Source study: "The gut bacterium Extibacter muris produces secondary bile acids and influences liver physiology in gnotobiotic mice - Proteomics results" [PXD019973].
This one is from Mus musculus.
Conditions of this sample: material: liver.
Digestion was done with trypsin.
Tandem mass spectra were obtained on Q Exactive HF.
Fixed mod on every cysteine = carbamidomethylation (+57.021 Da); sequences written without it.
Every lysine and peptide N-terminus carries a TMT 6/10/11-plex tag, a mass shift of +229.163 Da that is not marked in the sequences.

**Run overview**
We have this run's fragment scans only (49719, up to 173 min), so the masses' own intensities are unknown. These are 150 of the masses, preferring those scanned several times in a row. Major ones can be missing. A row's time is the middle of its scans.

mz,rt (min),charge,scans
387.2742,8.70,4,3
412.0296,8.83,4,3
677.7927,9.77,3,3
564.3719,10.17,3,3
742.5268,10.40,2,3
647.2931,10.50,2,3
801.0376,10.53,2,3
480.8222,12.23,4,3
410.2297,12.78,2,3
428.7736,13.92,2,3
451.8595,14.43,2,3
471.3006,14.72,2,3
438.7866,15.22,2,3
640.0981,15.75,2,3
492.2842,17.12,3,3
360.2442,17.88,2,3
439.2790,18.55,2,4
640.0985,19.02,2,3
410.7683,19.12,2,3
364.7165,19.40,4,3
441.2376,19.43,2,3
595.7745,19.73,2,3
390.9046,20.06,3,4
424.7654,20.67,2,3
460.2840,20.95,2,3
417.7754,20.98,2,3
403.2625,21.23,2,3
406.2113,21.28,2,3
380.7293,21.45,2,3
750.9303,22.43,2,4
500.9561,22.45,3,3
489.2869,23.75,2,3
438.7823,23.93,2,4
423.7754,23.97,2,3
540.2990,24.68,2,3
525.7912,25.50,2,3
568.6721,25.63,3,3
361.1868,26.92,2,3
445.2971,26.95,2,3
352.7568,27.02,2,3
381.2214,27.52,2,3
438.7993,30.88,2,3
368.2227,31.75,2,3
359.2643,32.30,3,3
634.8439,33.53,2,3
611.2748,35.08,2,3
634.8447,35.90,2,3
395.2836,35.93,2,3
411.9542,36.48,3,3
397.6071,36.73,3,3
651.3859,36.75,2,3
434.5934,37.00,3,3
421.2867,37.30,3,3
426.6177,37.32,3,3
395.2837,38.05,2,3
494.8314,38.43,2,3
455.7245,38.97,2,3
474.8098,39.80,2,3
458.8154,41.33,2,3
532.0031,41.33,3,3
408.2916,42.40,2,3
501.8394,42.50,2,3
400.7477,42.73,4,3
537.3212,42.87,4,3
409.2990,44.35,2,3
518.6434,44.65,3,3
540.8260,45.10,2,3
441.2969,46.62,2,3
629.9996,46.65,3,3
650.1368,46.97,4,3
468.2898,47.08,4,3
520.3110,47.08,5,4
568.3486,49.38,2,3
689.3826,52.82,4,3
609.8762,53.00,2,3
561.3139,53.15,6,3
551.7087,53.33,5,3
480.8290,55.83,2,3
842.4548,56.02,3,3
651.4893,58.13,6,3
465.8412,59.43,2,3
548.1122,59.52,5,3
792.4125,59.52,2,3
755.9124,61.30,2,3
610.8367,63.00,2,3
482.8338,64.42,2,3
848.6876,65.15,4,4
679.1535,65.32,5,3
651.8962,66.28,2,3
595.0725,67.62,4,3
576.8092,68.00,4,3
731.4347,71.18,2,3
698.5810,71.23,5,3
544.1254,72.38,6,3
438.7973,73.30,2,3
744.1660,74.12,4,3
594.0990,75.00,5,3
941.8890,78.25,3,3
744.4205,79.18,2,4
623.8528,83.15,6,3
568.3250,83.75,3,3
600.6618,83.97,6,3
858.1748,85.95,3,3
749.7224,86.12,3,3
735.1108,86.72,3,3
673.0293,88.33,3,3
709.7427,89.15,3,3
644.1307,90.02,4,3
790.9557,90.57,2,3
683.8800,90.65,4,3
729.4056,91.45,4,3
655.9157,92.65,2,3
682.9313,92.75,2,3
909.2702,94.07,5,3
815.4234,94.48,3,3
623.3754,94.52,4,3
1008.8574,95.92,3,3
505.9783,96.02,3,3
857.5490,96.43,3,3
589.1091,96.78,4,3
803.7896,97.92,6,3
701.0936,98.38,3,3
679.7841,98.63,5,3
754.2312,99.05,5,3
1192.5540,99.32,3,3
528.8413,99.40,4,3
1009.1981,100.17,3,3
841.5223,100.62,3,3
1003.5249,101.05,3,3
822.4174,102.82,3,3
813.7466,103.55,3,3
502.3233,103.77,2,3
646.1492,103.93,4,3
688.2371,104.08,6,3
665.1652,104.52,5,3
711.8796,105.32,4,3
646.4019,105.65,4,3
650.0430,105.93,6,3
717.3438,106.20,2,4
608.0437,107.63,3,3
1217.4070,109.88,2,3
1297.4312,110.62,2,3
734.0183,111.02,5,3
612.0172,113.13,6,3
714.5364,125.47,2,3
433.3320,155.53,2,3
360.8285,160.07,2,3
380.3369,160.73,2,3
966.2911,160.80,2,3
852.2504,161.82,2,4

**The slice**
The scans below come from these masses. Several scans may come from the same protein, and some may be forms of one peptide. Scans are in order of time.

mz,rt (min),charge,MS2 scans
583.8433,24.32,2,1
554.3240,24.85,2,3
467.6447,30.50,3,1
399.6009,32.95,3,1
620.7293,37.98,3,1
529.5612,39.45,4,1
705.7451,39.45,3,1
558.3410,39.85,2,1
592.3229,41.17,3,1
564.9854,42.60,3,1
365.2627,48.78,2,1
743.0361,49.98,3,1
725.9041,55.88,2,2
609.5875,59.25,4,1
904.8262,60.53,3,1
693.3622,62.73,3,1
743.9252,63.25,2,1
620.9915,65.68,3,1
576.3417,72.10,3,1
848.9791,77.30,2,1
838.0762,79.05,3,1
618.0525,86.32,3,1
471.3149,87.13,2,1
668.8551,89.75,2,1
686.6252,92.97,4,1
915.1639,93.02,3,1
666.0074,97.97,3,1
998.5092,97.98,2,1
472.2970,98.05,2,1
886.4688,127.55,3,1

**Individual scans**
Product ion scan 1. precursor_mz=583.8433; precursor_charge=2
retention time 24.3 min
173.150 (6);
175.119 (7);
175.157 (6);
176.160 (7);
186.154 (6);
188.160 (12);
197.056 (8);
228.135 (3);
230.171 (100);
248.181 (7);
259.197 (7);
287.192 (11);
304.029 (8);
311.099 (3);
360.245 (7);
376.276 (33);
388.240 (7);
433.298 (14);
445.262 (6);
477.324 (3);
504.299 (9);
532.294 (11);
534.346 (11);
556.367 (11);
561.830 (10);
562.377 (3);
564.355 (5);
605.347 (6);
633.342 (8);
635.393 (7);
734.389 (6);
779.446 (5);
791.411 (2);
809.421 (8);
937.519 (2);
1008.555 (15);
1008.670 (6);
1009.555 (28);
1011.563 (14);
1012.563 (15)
Peak labels: 376.276 -> y1+ +K | 433.298 -> y2+ +G | 534.346 -> y3+ +T | 635.393 -> y4+ +T | 779.446 -> y6+ +GS | 287.192 -> b1+ +G | 388.240 -> b2+ +T | 445.262 -> b3+ +G | 532.294 -> b4+ +S | 633.342 -> b5+ +T | 734.389 -> b6+ +T | 791.411 -> b7+ +G | 259.197 -> a1+ | 360.245 -> a2+ | 504.299 -> a4+ | 605.347 -> a5+ | 230.171 -> tag ion
Peptide candidates:
#1 GTGSTTGK 99%

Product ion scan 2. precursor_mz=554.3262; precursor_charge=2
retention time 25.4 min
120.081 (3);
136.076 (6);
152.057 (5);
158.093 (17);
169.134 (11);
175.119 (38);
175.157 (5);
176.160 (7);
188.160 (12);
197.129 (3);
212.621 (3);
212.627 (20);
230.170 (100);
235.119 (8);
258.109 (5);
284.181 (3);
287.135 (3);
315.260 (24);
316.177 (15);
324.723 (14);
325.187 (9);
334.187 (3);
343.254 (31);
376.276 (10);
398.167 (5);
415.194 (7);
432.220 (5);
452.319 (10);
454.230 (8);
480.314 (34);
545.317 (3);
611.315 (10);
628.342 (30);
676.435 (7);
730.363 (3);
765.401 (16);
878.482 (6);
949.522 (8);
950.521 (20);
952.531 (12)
Peak labels: 175.119 -> y1+ +R | 432.220 -> y3+ +QE | 628.342 -> y5+ +PV | 765.401 -> y6+ +H | 343.254 -> b1+ +I | 480.314 -> b2+ +H | 676.435 -> b4+ +PV | 158.093 -> y1-NH3+ | 287.135 -> y2-NH3+ | 415.194 -> y3-NH3+ | 611.315 -> y5-NH3+ | 315.260 -> a1+ | 452.319 -> a2+ | 545.317 -> precursor-H2O++ | 169.134 -> int. PV-CO | 197.129 -> int. PV | 235.119 -> int. HP | 258.109 -> int. QE | 325.187 -> int. PVQ | 334.187 -> int. HPV | 454.230 -> int. PVQE | 230.170 -> tag ion
Peptide candidates:
#1 IHPVQER 85%
#2 LHPVQER 15%

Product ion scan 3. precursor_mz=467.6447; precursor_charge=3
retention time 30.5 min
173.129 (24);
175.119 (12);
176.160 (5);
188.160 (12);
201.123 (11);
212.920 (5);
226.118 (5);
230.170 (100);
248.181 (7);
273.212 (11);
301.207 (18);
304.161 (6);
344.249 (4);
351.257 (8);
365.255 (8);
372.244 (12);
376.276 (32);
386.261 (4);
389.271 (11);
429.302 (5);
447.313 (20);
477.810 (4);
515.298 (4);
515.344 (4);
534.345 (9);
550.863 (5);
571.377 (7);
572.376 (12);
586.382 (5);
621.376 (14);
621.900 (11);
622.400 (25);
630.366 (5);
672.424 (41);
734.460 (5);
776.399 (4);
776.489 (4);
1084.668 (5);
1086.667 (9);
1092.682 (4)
Peak labels: 376.276 -> y1+ +K | 447.313 -> y2+ +A | 672.424 -> y4+ +PQ | 515.344 -> y5++ +K | 550.863 -> y6++ +A | 301.207 -> b1+ +A | 372.244 -> b2+ +A | 365.255 -> b3++ +K | 477.810 -> b5++ +PQ | 429.302 -> y2-H2O+ | 273.212 -> a1+ | 344.249 -> a2+ | 230.170 -> tag ion
Peptide candidates:
#1 AAKPQAK 99%

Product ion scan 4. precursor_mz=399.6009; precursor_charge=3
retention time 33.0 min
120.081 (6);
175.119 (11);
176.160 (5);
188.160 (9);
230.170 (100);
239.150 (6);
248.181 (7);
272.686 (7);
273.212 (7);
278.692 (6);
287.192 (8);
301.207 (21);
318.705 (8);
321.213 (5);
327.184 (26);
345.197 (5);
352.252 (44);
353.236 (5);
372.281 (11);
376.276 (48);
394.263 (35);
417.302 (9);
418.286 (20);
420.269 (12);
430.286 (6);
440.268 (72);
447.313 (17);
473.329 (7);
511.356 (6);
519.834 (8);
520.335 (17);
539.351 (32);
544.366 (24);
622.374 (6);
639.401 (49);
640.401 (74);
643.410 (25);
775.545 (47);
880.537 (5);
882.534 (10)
Peak labels: 376.276 -> y1+ +K | 447.313 -> y2+ +A | 544.366 -> y3+ +P | 272.686 -> y3++ | 321.213 -> y4++ +P | 301.207 -> b1+ +A | 278.692 -> b3++ +VR | 430.286 -> y2-NH3+ | 539.351 -> b3-NH3+ | 318.705 -> b4-NH3++ | 273.212 -> a1+ | 372.281 -> a2+ | 230.170 -> tag ion
Peptide candidates:
#1 AVRPPAK 98%

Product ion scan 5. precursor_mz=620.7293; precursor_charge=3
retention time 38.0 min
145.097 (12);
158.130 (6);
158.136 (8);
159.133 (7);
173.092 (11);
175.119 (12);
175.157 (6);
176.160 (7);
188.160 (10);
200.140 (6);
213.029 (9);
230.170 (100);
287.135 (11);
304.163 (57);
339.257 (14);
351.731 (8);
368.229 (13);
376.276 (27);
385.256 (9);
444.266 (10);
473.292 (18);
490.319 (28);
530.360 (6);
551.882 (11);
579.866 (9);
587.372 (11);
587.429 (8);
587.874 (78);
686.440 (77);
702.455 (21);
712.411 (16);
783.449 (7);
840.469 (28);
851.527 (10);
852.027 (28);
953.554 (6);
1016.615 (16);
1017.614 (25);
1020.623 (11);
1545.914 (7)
Peak labels: 376.276 -> y1+ +K | 490.319 -> y2+ +N | 686.440 -> y4+ +PV | 579.866 -> y6++ +KD | 587.429 -> b1+ +K | 702.455 -> b2+ +D | 351.731 -> b2++ | 530.360 -> b3++ +K | 587.874 -> b4++ +D | 473.292 -> y2-NH3+ | 230.170 -> tag ion
Peptide candidates:
#1 KDKDPVNK 99%

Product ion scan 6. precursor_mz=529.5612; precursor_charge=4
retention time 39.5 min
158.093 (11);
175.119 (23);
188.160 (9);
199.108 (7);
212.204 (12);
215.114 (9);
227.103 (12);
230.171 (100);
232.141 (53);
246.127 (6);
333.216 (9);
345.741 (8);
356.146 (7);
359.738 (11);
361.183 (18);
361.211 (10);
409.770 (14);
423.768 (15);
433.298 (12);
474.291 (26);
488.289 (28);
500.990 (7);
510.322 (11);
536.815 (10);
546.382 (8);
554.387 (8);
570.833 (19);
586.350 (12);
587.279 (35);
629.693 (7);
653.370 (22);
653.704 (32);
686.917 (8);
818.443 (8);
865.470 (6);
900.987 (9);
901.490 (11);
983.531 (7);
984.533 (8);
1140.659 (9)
Peak labels: 175.119 -> y1+ +R | 232.141 -> y2+ +G | 361.183 -> y3+ +E | 587.279 -> y5+ +PE | 1140.659 -> y8+ +PVK | 570.833 -> y8++ | 361.211 -> b1+ +M | 359.738 -> b2++ +K | 423.768 -> b3++ +Q | 488.289 -> b4++ +E | 536.815 -> b5++ +P | 586.350 -> b6++ +V | 510.322 -> b7+++ +K | 158.093 -> y1-NH3+ | 215.114 -> y2-NH3+ | 333.216 -> a1+ | 199.108 -> int. EP-CO | 227.103 -> int. EP | 356.146 -> int. PEE | 554.387 -> int. PVK | 230.171 -> tag ion
Peptide candidates:
#1 MKQEPVKPEEGR 99%

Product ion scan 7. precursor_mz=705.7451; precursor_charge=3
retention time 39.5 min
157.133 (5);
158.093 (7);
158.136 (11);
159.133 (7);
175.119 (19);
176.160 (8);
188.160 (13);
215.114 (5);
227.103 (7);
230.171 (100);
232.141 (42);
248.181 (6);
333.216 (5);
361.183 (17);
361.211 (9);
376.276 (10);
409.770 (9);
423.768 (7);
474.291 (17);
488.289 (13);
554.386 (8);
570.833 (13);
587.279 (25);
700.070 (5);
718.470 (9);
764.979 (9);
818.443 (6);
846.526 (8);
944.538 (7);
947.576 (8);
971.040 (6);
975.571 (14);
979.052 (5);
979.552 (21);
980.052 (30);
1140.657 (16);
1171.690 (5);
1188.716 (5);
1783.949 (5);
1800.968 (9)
The same neutral mass as scan 6, in a different charge state and at about the same time. Shared peaks include scan 6's b3++, b4++, y1+, y2+, y3+, y5+, y8+ and y8++.
Peak labels: 175.119 -> y1+ +R | 232.141 -> y2+ +G | 361.183 -> y3+ +E | 587.279 -> y5+ +PE | 944.538 -> y6+ +K | 1140.657 -> y8+ +PV | 570.833 -> y8++ | 361.211 -> b1+ +M | 718.470 -> b2+ +K | 846.526 -> b3+ +Q | 423.768 -> b3++ | 975.571 -> b4+ +E | 488.289 -> b4++ | 1171.690 -> b6+ +PV | 764.979 -> b7++ +K | 158.093 -> y1-NH3+ | 215.114 -> y2-NH3+ | 333.216 -> a1+ | 947.576 -> a4+ | 700.070 -> precursor-NH3+++ | 227.103 -> int. EP | 554.386 -> int. PVK | 230.171 -> tag ion
Peptide candidates:
#1 MKQEPVKPEEGR 99%

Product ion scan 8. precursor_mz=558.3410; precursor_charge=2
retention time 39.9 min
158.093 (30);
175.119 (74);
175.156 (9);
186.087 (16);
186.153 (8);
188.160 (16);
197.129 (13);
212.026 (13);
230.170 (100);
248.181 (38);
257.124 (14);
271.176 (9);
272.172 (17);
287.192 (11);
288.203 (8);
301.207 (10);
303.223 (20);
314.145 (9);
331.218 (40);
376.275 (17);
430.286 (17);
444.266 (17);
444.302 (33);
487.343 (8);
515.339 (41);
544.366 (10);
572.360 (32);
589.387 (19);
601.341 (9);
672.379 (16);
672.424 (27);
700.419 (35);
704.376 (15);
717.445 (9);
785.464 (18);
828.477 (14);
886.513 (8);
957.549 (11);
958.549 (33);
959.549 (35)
Peak labels: 175.119 -> y1+ +R | 288.203 -> y2+ +I | 601.341 -> y5+ +GQQ | 672.379 -> y6+ +A | 785.464 -> y7+ +L | 331.218 -> b1+ +T | 444.302 -> b2+ +L | 515.339 -> b3+ +A | 572.360 -> b4+ +G | 700.419 -> b5+ +Q | 828.477 -> b6+ +Q | 158.093 -> y1-NH3+ | 271.176 -> y2-NH3+ | 303.223 -> a1+ | 487.343 -> a3+ | 544.366 -> a4+ | 672.424 -> a5+ | 186.087 -> int. GQ | 257.124 -> int. QQ | 314.145 -> int. GQQ | 230.170 -> tag ion
Peptide candidates:
#1 TLAGQQIR 99%

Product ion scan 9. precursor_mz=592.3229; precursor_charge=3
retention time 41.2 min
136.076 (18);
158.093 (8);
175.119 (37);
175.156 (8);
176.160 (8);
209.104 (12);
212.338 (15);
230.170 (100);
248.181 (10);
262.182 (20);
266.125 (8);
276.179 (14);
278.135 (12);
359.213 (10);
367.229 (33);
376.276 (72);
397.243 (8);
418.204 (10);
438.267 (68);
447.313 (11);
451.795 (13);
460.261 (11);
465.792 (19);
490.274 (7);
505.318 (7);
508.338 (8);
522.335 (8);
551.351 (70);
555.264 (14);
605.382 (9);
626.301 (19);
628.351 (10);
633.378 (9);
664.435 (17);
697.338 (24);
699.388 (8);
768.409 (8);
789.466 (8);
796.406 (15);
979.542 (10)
Peak labels: 175.119 -> y1+ +R | 418.204 -> y3+ +QD | 555.264 -> y4+ +H | 278.135 -> y4++ | 626.301 -> y5+ +A | 697.338 -> y6+ +A | 796.406 -> y7+ +V | 367.229 -> b1+ +H | 438.267 -> b2+ +A | 551.351 -> b3+ +L | 276.179 -> b3++ | 664.435 -> b4+ +L | 397.243 -> b5++ +E | 979.542 -> b7+ +AD | 490.274 -> b7++ | 158.093 -> y1-NH3+ | 209.104 -> int. AH | 266.125 -> int. HQ | 230.170 -> tag ion
Peptide candidates:
#1 HALLEADVAAHQDR 90%

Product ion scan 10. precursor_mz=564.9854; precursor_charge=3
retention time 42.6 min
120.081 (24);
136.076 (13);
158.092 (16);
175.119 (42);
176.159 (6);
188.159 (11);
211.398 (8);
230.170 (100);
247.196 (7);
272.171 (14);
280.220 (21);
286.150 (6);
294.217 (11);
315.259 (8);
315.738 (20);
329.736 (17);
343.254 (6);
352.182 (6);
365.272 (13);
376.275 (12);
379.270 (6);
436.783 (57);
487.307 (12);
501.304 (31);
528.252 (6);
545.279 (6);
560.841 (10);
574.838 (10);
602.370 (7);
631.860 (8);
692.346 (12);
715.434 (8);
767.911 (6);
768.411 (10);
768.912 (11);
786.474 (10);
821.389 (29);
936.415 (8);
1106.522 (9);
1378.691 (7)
Peak labels: 175.119 -> y1+ +R | 545.279 -> y4+ +NQQ | 692.346 -> y5+ +F | 821.389 -> y6+ +E | 936.415 -> y7+ +D | 1106.522 -> y9+ +AV | 294.217 -> b1++ +K | 329.736 -> b2++ +A | 379.270 -> b3++ +V | 436.783 -> b4++ +D | 501.304 -> b5++ +E | 574.838 -> b6++ +F | 631.860 -> b7++ +N | 158.092 -> y1-NH3+ | 286.150 -> y2-NH3+ | 528.252 -> y4-NH3+ | 120.081 -> imm(F) | 230.170 -> tag ion
Peptide candidates:
#1 KAVDEFNQQR 99%

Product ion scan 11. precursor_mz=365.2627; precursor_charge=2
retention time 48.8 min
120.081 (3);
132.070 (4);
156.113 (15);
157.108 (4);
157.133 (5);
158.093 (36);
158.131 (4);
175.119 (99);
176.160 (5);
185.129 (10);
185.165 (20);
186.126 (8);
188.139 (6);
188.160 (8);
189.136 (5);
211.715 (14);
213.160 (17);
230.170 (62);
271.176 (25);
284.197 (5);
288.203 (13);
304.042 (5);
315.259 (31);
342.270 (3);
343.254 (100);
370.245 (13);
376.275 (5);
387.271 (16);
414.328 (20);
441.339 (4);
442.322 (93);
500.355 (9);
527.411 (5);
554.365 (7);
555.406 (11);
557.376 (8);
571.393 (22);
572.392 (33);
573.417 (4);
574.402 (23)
Peak labels: none made
Peptide candidates: no confident match

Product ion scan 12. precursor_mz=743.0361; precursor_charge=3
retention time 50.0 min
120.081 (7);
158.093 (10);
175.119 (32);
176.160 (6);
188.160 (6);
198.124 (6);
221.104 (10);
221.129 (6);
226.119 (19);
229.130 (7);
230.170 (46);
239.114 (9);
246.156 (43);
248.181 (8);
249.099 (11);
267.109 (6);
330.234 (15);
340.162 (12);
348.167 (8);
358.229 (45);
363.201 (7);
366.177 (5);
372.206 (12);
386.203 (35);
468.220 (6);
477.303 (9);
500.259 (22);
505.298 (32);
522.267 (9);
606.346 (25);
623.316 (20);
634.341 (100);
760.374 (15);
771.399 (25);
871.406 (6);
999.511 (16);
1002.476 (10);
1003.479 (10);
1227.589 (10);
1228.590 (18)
Peak labels: 175.119 -> y1+ +R | 246.156 -> y2+ +A | 522.267 -> y4+ +FE | 623.316 -> y5+ +T | 760.374 -> y6+ +H | 1002.476 -> y8+ +NQ | 1227.589 -> y10+ +PQ | 358.229 -> b1+ +Q | 505.298 -> b2+ +F | 634.341 -> b3+ +E | 771.399 -> b4+ +H | 386.203 -> b4++ | 999.511 -> b6+ +LD | 500.259 -> b6++ | 158.093 -> y1-NH3+ | 229.130 -> y2-NH3+ | 871.406 -> y7-NH3+ | 330.234 -> a1+ | 477.303 -> a2+ | 606.346 -> a3+ | 198.124 -> int. PQ-CO | 221.104 -> int. HT-H2O | 226.119 -> int. PQ | 239.114 -> int. HT | 249.099 -> int. EH-H2O | 267.109 -> int. EH | 340.162 -> int. PQN | 366.177 -> int. HLD | 468.220 -> int. PQNQ | 120.081 -> imm(F) | 230.170 -> tag ion | 1003.479 -> y8+ 13C | 1228.590 -> y10+ 13C
Peptide candidates:
#1 QFEHLDPQNQHTFEAR via the M+1 peak 90%

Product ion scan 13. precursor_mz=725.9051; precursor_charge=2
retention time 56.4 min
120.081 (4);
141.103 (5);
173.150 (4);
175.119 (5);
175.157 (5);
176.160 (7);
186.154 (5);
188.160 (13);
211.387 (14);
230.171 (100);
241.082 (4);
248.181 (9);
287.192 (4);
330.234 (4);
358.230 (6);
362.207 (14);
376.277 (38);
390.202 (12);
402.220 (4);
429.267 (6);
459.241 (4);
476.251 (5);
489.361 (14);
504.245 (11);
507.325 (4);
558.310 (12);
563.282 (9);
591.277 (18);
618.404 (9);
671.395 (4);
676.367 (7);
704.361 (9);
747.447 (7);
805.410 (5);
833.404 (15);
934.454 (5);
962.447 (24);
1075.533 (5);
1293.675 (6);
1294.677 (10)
Peak labels: 376.277 -> y1+ +K | 489.361 -> y2+ +I | 618.404 -> y3+ +E | 747.447 -> y4+ +E | 390.202 -> b1+ +C | 504.245 -> b2+ +N | 591.277 -> b3+ +S | 704.361 -> b4+ +L | 833.404 -> b5+ +E | 962.447 -> b6+ +E | 1075.533 -> b7+ +I | 362.207 -> a1+ | 476.251 -> a2+ | 563.282 -> a3+ | 676.367 -> a4+ | 805.410 -> a5+ | 934.454 -> a6+ | 230.171 -> tag ion
Peptide candidates:
#1 CNSLEEIK 99%

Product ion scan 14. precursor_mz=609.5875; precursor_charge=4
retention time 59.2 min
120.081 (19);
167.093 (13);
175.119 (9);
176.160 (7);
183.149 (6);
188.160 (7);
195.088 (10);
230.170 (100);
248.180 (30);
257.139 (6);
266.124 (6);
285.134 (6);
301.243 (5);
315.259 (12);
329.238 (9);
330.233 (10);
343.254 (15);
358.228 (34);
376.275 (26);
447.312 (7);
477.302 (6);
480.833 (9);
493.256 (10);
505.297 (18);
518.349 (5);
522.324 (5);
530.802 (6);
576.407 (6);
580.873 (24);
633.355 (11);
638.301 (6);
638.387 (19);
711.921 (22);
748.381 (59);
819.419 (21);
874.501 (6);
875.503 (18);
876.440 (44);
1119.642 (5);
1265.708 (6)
Peak labels: 376.275 -> y1+ +K | 480.833 -> y4++ +NIK | 580.873 -> y6++ +AE | 638.387 -> y7++ +D | 711.921 -> y8++ +F | 358.228 -> b1+ +Q | 505.297 -> b2+ +F | 633.355 -> b3+ +Q | 748.381 -> b4+ +D | 819.419 -> b5+ +A | 876.440 -> b6+ +G | 638.301 -> b9++ +HFD | 330.233 -> a1+ | 477.302 -> a2+ | 167.093 -> int. GH-CO | 195.088 -> int. GH | 257.139 -> int. HF-CO | 266.124 -> int. AGH | 285.134 -> int. HF | 120.081 -> imm(F) | 230.170 -> tag ion
Peptide candidates:
#1 QFQDAGHFDAENIKK 99%

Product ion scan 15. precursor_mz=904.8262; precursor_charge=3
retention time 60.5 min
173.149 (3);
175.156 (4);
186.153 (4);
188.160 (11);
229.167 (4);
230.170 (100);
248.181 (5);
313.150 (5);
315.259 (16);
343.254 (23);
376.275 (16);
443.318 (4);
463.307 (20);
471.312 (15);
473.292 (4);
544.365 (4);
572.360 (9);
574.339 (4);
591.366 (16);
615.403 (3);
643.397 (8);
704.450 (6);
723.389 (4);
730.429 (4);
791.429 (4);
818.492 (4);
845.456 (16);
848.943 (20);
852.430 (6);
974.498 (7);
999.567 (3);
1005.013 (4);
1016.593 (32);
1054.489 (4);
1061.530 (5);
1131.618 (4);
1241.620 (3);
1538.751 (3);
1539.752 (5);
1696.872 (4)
Peak labels: 376.275 -> y1+ +K | 463.307 -> y2+ +S | 591.366 -> y3+ +Q | 704.450 -> y4+ +I | 818.492 -> y5+ +N | 1016.593 -> y7+ +PT | 1131.618 -> y8+ +D | 343.254 -> b1+ +L | 471.312 -> b2+ +Q | 572.360 -> b3+ +T | 643.397 -> b4+ +A | 730.429 -> b5+ +S | 845.456 -> b6+ +D | 974.498 -> b7+ +E | 1061.530 -> b8+ +S | 791.429 -> b10++ +YK | 1696.872 -> b11+ +D | 848.943 -> b11++ | 1005.013 -> b14++ +PTN | 574.339 -> y3-NH3+ | 999.567 -> y7-NH3+ | 315.259 -> a1+ | 443.318 -> a2+ | 544.365 -> a3+ | 615.403 -> a4+ | 313.150 -> int. PTN | 473.292 -> int. KD | 723.389 -> int. SYKD | 230.170 -> tag ion
Peptide candidates:
#1 LQTASDESYKDPTNIQSK 99%

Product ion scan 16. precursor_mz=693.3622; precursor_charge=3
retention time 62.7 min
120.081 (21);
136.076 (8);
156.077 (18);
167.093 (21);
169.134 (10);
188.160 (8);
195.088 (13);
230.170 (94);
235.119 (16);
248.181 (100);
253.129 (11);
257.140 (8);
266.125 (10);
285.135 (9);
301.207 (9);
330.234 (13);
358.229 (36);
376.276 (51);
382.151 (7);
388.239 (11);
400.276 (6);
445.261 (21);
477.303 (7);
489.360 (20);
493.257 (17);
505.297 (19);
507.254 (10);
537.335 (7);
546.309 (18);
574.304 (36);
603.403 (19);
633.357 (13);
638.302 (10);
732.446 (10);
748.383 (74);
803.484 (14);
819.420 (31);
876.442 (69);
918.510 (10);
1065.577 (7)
Against scan 14, this peptide measures about 357.26 Da lighter. The peaks in common include scan 14's b1+, b2+, b3+, b4+, b5+, b6+, b9++ and y1+.
Peak labels: 376.276 -> y1+ +K | 489.360 -> y2+ +I | 603.403 -> y3+ +N | 732.446 -> y4+ +E | 803.484 -> y5+ +A | 918.510 -> y6+ +D | 1065.577 -> y7+ +F | 358.229 -> b1+ +Q | 505.297 -> b2+ +F | 633.357 -> b3+ +Q | 748.383 -> b4+ +D | 819.420 -> b5+ +A | 876.442 -> b6+ +G | 507.254 -> b7++ +H | 638.302 -> b9++ +FD | 330.234 -> a1+ | 477.303 -> a2+ | 167.093 -> int. GH-CO | 195.088 -> int. GH | 257.140 -> int. HF-CO | 266.125 -> int. AGH | 285.135 -> int. HF | 120.081 -> imm(F) | 230.170 -> tag ion
Peptide candidates:
#1 QFQDAGHFDAENIK 99%

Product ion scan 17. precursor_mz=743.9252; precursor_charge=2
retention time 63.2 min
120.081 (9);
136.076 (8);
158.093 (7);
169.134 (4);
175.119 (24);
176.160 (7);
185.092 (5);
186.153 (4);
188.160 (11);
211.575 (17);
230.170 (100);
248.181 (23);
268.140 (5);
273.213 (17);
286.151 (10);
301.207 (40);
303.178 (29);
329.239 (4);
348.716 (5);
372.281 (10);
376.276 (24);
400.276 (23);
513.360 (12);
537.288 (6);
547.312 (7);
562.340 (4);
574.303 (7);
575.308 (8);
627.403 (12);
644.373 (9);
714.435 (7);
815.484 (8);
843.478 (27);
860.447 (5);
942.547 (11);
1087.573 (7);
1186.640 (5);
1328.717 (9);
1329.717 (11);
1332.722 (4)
Peak labels: 175.119 -> y1+ +R | 303.178 -> y2+ +Q | 644.373 -> y5+ +VLE | 860.447 -> y7+ +SE | 1087.573 -> y9+ +LN | 1186.640 -> y10+ +V | 301.207 -> b1+ +A | 400.276 -> b2+ +V | 513.360 -> b3+ +L | 627.403 -> b4+ +N | 714.435 -> b5+ +S | 843.478 -> b6+ +E | 942.547 -> b7+ +V | 158.093 -> y1-NH3+ | 286.151 -> y2-NH3+ | 273.213 -> a1+ | 372.281 -> a2+ | 815.484 -> a6+ | 230.170 -> tag ion
Peptide candidates:
#1 AVLNSEVLEQR 99%

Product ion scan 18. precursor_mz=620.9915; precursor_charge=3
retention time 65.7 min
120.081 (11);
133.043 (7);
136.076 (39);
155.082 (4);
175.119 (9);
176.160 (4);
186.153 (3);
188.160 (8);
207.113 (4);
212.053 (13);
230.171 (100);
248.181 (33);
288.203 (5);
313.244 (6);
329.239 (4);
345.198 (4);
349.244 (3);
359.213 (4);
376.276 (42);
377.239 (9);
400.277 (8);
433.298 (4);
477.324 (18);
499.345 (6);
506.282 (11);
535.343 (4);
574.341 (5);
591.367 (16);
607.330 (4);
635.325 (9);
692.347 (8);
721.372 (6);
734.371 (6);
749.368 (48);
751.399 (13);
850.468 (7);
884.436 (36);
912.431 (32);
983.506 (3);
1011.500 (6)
Peak labels: 376.276 -> y1+ +K | 477.324 -> y2+ +T | 591.367 -> y3+ +N | 751.399 -> y4+ +C | 850.468 -> y5+ +V | 377.239 -> b1+ +F | 506.282 -> b2+ +E | 635.325 -> b3+ +E | 692.347 -> b4+ +G | 749.368 -> b5+ +G | 912.431 -> b6+ +Y | 1011.500 -> b7+ +V | 574.341 -> y3-NH3+ | 734.371 -> y4-NH3+ | 349.244 -> a1+ | 607.330 -> a3+ | 721.372 -> a5+ | 884.436 -> a6+ | 983.506 -> a7+ | 120.081 -> imm(F) | 133.043 -> imm(C(cam)) | 136.076 -> imm(Y) | 230.171 -> tag ion
Peptide candidates:
#1 FEEGGYVVCNTK 99%

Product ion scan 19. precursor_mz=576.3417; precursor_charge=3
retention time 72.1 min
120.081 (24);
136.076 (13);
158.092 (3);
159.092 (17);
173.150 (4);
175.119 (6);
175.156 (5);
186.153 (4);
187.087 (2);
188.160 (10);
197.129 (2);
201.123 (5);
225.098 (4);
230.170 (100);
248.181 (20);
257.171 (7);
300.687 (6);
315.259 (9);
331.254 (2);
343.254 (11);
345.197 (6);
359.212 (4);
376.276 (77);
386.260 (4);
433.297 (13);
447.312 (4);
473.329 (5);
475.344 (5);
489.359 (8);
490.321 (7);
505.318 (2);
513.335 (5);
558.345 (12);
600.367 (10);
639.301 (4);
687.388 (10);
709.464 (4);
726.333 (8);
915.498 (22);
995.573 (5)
Peak labels: 376.276 -> y1+ +K | 513.335 -> y2+ +H | 257.171 -> y2++ | 600.367 -> y3+ +S | 300.687 -> y3++ | 343.254 -> b1+ +L | 558.345 -> b3+ +SQ | 687.388 -> b4+ +E | 915.498 -> b6+ +LD | 315.259 -> a1+ | 230.170 -> tag ion
Peptide candidates:
#1 LSQELDLVSHK 99%

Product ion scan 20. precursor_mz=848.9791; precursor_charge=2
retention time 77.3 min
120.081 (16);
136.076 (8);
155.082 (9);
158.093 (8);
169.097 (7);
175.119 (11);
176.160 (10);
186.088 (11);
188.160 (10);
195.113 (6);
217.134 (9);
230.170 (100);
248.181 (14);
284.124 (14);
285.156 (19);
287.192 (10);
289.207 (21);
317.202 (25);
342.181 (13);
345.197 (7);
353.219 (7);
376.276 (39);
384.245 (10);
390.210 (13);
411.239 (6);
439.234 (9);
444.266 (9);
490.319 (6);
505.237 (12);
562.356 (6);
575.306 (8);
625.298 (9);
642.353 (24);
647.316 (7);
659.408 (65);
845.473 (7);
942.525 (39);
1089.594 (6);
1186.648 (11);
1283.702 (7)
Peak labels: 376.276 -> y1+ +K | 562.356 -> y2+ +W | 659.408 -> y3+ +P | 845.473 -> y5+ +GE | 942.525 -> y6+ +P | 1089.594 -> y7+ +F | 1186.648 -> y8+ +P | 1283.702 -> y9+ +P | 642.353 -> y9++ | 317.202 -> b1+ +S | 289.207 -> a1+ | 155.082 -> int. PG | 195.113 -> int. PP | 284.124 -> int. PGE | 342.181 -> int. PPF | 439.234 -> int. PPPF | 625.298 -> int. PPFPGE | 120.081 -> imm(F) | 230.170 -> tag ion
Peptide candidates:
#1 SPPPFPGEPWK 99%

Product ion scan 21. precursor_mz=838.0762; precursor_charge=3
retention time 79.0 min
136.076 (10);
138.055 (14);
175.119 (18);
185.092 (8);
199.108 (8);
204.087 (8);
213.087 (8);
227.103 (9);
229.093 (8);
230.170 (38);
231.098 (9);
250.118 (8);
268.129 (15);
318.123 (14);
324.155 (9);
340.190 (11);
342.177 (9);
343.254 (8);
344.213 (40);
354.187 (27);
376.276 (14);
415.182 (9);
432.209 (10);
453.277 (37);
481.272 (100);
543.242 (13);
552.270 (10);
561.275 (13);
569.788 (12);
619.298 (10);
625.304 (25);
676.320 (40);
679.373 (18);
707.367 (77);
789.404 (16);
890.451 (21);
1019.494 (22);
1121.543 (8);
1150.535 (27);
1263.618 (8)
Peak labels: 175.119 -> y1+ +R | 619.298 -> y5+ | 676.320 -> y6+ +G | 789.404 -> y7+ +L | 890.451 -> y8+ +T | 1019.494 -> y9+ +E | 1150.535 -> y10+ +M | 1263.618 -> y11+ +I | 344.213 -> b1+ +N | 481.272 -> b2+ +H | 707.367 -> b4+ +PE | 354.187 -> b4++ | 1121.543 -> b8+ | 561.275 -> b8++ | 625.304 -> b9++ +Q | 318.123 -> y2-NH3+ | 552.270 -> b8-H2O++ | 453.277 -> a2+ | 679.373 -> a4+ | 185.092 -> int. PS | 199.108 -> int. PE-CO | 213.087 -> int. TE-H2O | 227.103 -> int. PE | 229.093 -> int. GGN | 231.098 -> int. TE | 324.155 -> int. PEP | 342.177 -> int. LGGN | 415.182 -> int. EPST | 543.242 -> int. PSTEQ | 230.170 -> tag ion
Peptide candidates:
#1 NHPEPSTEQIMETLGGNLCR 99%

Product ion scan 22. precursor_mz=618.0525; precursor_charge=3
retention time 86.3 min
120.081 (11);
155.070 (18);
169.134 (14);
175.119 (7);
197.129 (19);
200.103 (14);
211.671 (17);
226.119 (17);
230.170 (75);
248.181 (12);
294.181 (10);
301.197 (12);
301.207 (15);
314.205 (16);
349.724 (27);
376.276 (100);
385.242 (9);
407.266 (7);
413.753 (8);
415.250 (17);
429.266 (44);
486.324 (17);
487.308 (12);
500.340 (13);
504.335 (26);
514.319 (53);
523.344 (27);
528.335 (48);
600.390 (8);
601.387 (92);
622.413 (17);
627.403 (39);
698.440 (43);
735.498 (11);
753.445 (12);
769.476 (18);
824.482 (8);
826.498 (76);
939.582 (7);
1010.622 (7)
Peak labels: 376.276 -> y1+ +K | 504.335 -> y2+ +Q | 601.387 -> y3+ +P | 301.197 -> y3++ | 301.207 -> b1+ +A | 415.250 -> b2+ +N | 514.319 -> b3+ +V | 627.403 -> b4+ +I | 698.440 -> b5+ +A | 769.476 -> b6+ +A | 826.498 -> b7+ +G | 939.582 -> b8+ +L | 1010.622 -> b9+ +A | 487.308 -> y2-NH3+ | 486.324 -> a3+ | 200.103 -> int. AQ | 226.119 -> int. PQ | 230.170 -> tag ion
Peptide candidates:
#1 ANVIAAGLAQIPQK 99%

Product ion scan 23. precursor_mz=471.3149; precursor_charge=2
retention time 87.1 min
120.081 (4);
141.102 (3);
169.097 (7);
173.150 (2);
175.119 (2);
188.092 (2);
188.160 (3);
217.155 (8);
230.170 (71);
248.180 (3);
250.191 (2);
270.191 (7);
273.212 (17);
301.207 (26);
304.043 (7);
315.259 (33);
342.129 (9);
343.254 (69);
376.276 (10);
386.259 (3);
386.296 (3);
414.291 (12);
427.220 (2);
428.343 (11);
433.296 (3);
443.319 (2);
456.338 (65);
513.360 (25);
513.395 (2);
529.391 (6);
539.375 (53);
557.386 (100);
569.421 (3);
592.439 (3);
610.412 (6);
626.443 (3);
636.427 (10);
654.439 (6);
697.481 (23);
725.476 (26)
Peak labels: 217.155 -> y2+ +VV | 343.254 -> b1+ +L | 456.338 -> b2+ +I | 557.386 -> b3+ +T | 654.439 -> b4+ +P | 725.476 -> b5+ +A | 539.375 -> b3-H2O+ | 636.427 -> b4-H2O+ | 315.259 -> a1+ | 428.343 -> a2+ | 529.391 -> a3+ | 626.443 -> a4+ | 697.481 -> a5+ | 141.102 -> int. PA-CO | 169.097 -> int. PA | 230.170 -> tag ion
Peptide candidates:
#1 LITPAVV 95%

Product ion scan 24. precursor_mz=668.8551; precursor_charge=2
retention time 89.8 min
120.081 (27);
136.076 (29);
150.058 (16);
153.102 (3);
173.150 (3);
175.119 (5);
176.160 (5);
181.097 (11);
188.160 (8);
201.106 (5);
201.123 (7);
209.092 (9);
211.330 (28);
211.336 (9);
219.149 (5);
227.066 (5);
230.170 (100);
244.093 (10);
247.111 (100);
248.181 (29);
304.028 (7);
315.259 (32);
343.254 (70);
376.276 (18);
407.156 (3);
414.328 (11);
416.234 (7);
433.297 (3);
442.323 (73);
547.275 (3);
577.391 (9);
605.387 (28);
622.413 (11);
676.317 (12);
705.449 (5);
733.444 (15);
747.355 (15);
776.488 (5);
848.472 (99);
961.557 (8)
Peak labels: 150.058 -> y1+ +M | 247.111 -> y2+ +P | 343.254 -> b1+ +I | 442.323 -> b2+ +V | 605.387 -> b3+ +Y | 733.444 -> b4+ +Q | 848.472 -> b5+ +D | 961.557 -> b6+ +I | 315.259 -> a1+ | 414.328 -> a2+ | 577.391 -> a3+ | 705.449 -> a4+ | 244.093 -> int. QD | 407.156 -> int. YQD | 136.076 -> imm(Y) | 230.170 -> tag ion
Peptide candidates:
#1 IVYQDIEPM 99%

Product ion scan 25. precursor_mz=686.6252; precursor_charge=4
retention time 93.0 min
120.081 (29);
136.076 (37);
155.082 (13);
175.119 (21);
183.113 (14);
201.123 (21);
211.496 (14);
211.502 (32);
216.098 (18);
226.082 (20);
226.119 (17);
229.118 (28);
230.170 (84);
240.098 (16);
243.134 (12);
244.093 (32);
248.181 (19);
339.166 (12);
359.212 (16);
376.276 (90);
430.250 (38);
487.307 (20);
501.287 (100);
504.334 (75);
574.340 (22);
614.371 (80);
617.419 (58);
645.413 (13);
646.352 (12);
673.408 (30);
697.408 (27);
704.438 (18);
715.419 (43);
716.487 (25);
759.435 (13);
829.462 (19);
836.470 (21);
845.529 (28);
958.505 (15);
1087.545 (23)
Peak labels: 376.276 -> y1+ +K | 504.334 -> y2+ +Q | 617.419 -> y3+ +L | 716.487 -> y4+ +V | 845.529 -> y5+ +E | 359.212 -> b1+ +E | 430.250 -> b2+ +A | 501.287 -> b3+ +A | 614.371 -> b4+ +L | 715.419 -> b5+ +T | 829.462 -> b6+ +N | 958.505 -> b7+ +E | 1087.545 -> b8+ +E | 487.307 -> y2-NH3+ | 697.408 -> b5-H2O+ | 201.123 -> int. EV-CO | 216.098 -> int. TN | 226.082 -> int. NE-H2O | 229.118 -> int. EV | 243.134 -> int. LE | 244.093 -> int. NE | 230.170 -> tag ion
Peptide candidates:
#1 EAALTNEEVGADLEQVEVLQK 99%

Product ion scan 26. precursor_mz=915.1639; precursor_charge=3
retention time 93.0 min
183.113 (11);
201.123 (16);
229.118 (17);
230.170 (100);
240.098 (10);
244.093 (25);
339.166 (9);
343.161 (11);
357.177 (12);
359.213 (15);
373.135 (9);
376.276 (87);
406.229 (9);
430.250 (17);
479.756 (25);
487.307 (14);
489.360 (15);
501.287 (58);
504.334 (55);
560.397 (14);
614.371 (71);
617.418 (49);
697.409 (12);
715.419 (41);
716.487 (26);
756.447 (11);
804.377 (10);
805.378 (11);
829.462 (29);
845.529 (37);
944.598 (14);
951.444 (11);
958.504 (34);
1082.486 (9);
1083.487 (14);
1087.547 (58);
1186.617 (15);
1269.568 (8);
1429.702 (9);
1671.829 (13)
Same neutral mass as scan 25, at another charge and at about the same time. Shared peaks include scan 25's b6+, b7+, b8+, y1+, y2+, y3+, y4+ and y5+.
Peak labels: 376.276 -> y1+ +K | 504.334 -> y2+ +Q | 617.418 -> y3+ +L | 716.487 -> y4+ +V | 845.529 -> y5+ +E | 944.598 -> y6+ +V | 359.213 -> b1+ +E | 430.250 -> b2+ +A | 501.287 -> b3+ +A | 614.371 -> b4+ +L | 715.419 -> b5+ +T | 829.462 -> b6+ +N | 958.504 -> b7+ +E | 1087.547 -> b8+ +E | 1186.617 -> b9+ +V | 1429.702 -> b12+ +GAD | 1671.829 -> b14+ +LE | 487.307 -> y2-NH3+ | 697.409 -> b5-H2O+ | 201.123 -> int. EV-CO | 229.118 -> int. EV | 244.093 -> int. NE | 339.166 -> int. EQV-H2O | 343.161 -> int. VGAD | 357.177 -> int. EQV | 373.135 -> int. NEE | 230.170 -> tag ion
Peptide candidates:
#1 EAALTNEEVGADLEQVEVLQK 99%

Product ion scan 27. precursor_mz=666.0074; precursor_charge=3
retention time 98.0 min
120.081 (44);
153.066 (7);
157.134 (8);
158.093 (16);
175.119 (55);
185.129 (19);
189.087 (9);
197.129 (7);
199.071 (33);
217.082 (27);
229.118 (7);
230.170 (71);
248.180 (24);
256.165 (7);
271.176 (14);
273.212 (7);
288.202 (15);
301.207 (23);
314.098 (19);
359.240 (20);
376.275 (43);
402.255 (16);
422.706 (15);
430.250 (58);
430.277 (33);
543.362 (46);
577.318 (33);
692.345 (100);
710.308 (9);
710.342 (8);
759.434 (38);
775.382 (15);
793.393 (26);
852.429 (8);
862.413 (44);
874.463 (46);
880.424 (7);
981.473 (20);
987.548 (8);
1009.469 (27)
Peak labels: 175.119 -> y1+ +R | 288.202 -> y2+ +L | 359.240 -> y3+ +A | 430.277 -> y4+ +A | 543.362 -> y5+ +I | 759.434 -> y7+ +SE | 874.463 -> y8+ +D | 987.548 -> y9+ +I | 301.207 -> b1+ +A | 430.250 -> b2+ +E | 577.318 -> b3+ +F | 692.345 -> b4+ +D | 793.393 -> b5+ +T | 880.424 -> b6+ +S | 1009.469 -> b7+ +E | 158.093 -> y1-NH3+ | 271.176 -> y2-NH3+ | 775.382 -> b5-H2O+ | 862.413 -> b6-H2O+ | 273.212 -> a1+ | 402.255 -> a2+ | 852.429 -> a6+ | 981.473 -> a7+ | 157.134 -> int. IA-CO | 185.129 -> int. IA | 189.087 -> int. TS | 199.071 -> int. DT-H2O | 217.082 -> int. DT | 229.118 -> int. ID | 256.165 -> int. IAA | 120.081 -> imm(F) | 230.170 -> tag ion
Peptide candidates:
#1 AEFDTSEIDSEIAALR 99%

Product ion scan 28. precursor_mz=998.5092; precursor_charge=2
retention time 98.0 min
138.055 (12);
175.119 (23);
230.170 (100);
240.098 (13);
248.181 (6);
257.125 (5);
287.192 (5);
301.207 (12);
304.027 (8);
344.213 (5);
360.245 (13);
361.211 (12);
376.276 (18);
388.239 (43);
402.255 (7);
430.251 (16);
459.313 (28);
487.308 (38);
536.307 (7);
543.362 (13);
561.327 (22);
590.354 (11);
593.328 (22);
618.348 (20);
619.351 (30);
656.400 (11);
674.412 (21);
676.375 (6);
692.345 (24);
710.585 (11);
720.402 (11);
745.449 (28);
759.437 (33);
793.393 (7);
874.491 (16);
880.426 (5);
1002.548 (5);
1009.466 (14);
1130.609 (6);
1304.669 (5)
The same neutral mass as scan 27, in a different charge state and at about the same time. Recurring here: that scan's b2+, b4+, b5+, b6+, b7+, y1+, y5+ and y7+.
Peak labels: 175.119 -> y1+ +R | 543.362 -> y5+ | 759.437 -> y7+ +SE | 1304.669 -> y12+ | 301.207 -> b1+ +A | 430.251 -> b2+ +E | 692.345 -> b4+ +FD | 793.393 -> b5+ +T | 880.426 -> b6+ +S | 1009.466 -> b7+ +E | 402.255 -> a2+ | 230.170 -> tag ion
Peptide candidates:
#1 AEFDTSEIDSEIAALR 99%

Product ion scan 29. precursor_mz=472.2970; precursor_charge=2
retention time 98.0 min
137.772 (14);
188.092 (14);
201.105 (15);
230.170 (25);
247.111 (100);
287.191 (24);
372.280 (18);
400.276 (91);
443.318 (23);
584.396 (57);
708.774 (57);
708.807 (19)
Peak labels: 247.111 -> y2+ +PM | 287.191 -> b1+ +G | 400.276 -> b2+ +I | 584.396 -> b4+ +AI | 372.280 -> a2+ | 443.318 -> a3+ | 230.170 -> tag ion
Peptide candidates:
#1 GIAIIPM 98%

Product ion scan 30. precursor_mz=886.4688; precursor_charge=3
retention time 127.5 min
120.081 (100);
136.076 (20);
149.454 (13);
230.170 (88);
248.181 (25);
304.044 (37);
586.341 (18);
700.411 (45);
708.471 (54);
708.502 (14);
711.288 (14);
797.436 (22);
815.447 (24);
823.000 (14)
Peak labels: 700.411 -> y8+ | 586.341 -> b4+ | 815.447 -> b7+ +AGT | 797.436 -> b7-H2O+ | 120.081 -> imm(F) | 230.170 -> tag ion
Peptide candidates:
#1 GLGEAGTFLGCSVFFAIAAAVAAAR via the M+1 peak 60%

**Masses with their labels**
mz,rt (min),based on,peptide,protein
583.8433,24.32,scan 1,GTGSTTGK,Ppid
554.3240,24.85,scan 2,IHPVQER,Aox3 (or a close relative)
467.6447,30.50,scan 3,AAKPQAK,Nolc1
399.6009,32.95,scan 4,AVRPPAK,Nolc1
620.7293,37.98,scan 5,KDKDPVNK,Rps25
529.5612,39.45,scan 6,MKQEPVKPEEGR,Rhoa
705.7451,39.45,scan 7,MKQEPVKPEEGR,Rhoa
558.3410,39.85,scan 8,TLAGQQIR,Aox3
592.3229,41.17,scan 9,HALLEADVAAHQDR,Sptan1
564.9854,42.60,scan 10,KAVDEFNQQR,Aox3
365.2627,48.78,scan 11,unlabelled,-
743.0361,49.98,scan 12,QFEHLDPQNQHTFEAR via the M+1 peak,Nucb1
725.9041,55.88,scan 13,CNSLEEIK,Sptan1
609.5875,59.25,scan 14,QFQDAGHFDAENIKK,Sptan1
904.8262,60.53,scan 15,LQTASDESYKDPTNIQSK,Sptan1
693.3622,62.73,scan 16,QFQDAGHFDAENIK,Sptan1
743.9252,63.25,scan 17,AVLNSEVLEQR,Shtn1
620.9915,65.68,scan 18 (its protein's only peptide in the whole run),FEEGGYVVCNTK,Lgals9 (rests on one peptide)
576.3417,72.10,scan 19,LSQELDLVSHK,Nucb2
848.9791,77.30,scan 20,SPPPFPGEPWK,Hspb8
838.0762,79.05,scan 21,NHPEPSTEQIMETLGGNLCR,Aox3
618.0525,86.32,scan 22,ANVIAAGLAQIPQK,Ugt2b34
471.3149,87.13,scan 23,LITPAVV,Rps25
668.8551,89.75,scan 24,IVYQDIEPM,Aox3
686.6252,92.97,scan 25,EAALTNEEVGADLEQVEVLQK,Sptan1
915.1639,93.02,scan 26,EAALTNEEVGADLEQVEVLQK,Sptan1
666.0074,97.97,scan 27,AEFDTSEIDSEIAALR,Mbl2
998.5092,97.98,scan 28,AEFDTSEIDSEIAALR,Mbl2
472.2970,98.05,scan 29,GIAIIPM,Aox3
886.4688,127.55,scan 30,GLGEAGTFLGCSVFFAIAAAVAAAR via the M+1 peak (uncertain),"Aox3, if the peptide is right"

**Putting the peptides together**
- Scans 2, 8, 10, 21, 24 and 29: 6 peptides of Aldehyde oxidase 3 (Aox3, G3X982). These scans cover residues 102-108, 134-153, 343-350, 691-699, 987-996 and 1002-1008 of its 1335 residues. 1 of the peptides could also come from a close relative. Scan 30 may belong here too.
- Scans 3 and 4: 2 peptides of Nucleolar and coiled-body phosphoprotein 1 (Nolc1, E9Q5C9). These scans cover residues 154-167 of its 702 residues.
- Scans 5 and 23: 2 peptides of Small ribosomal subunit protein eS25 (Rps25, P62852). These scans cover residues 18-25 and 67-73 of its 125 residues.
- Scans 9, 13, 14, 15, 16, 25 and 26: 6 peptides of Spectrin alpha chain, non-erythrocytic 1 (Sptan1, P16546). These scans cover residues 720-733, 743-757, 1111-1131, 1571-1588 and 2120-2127 of its 2472 residues.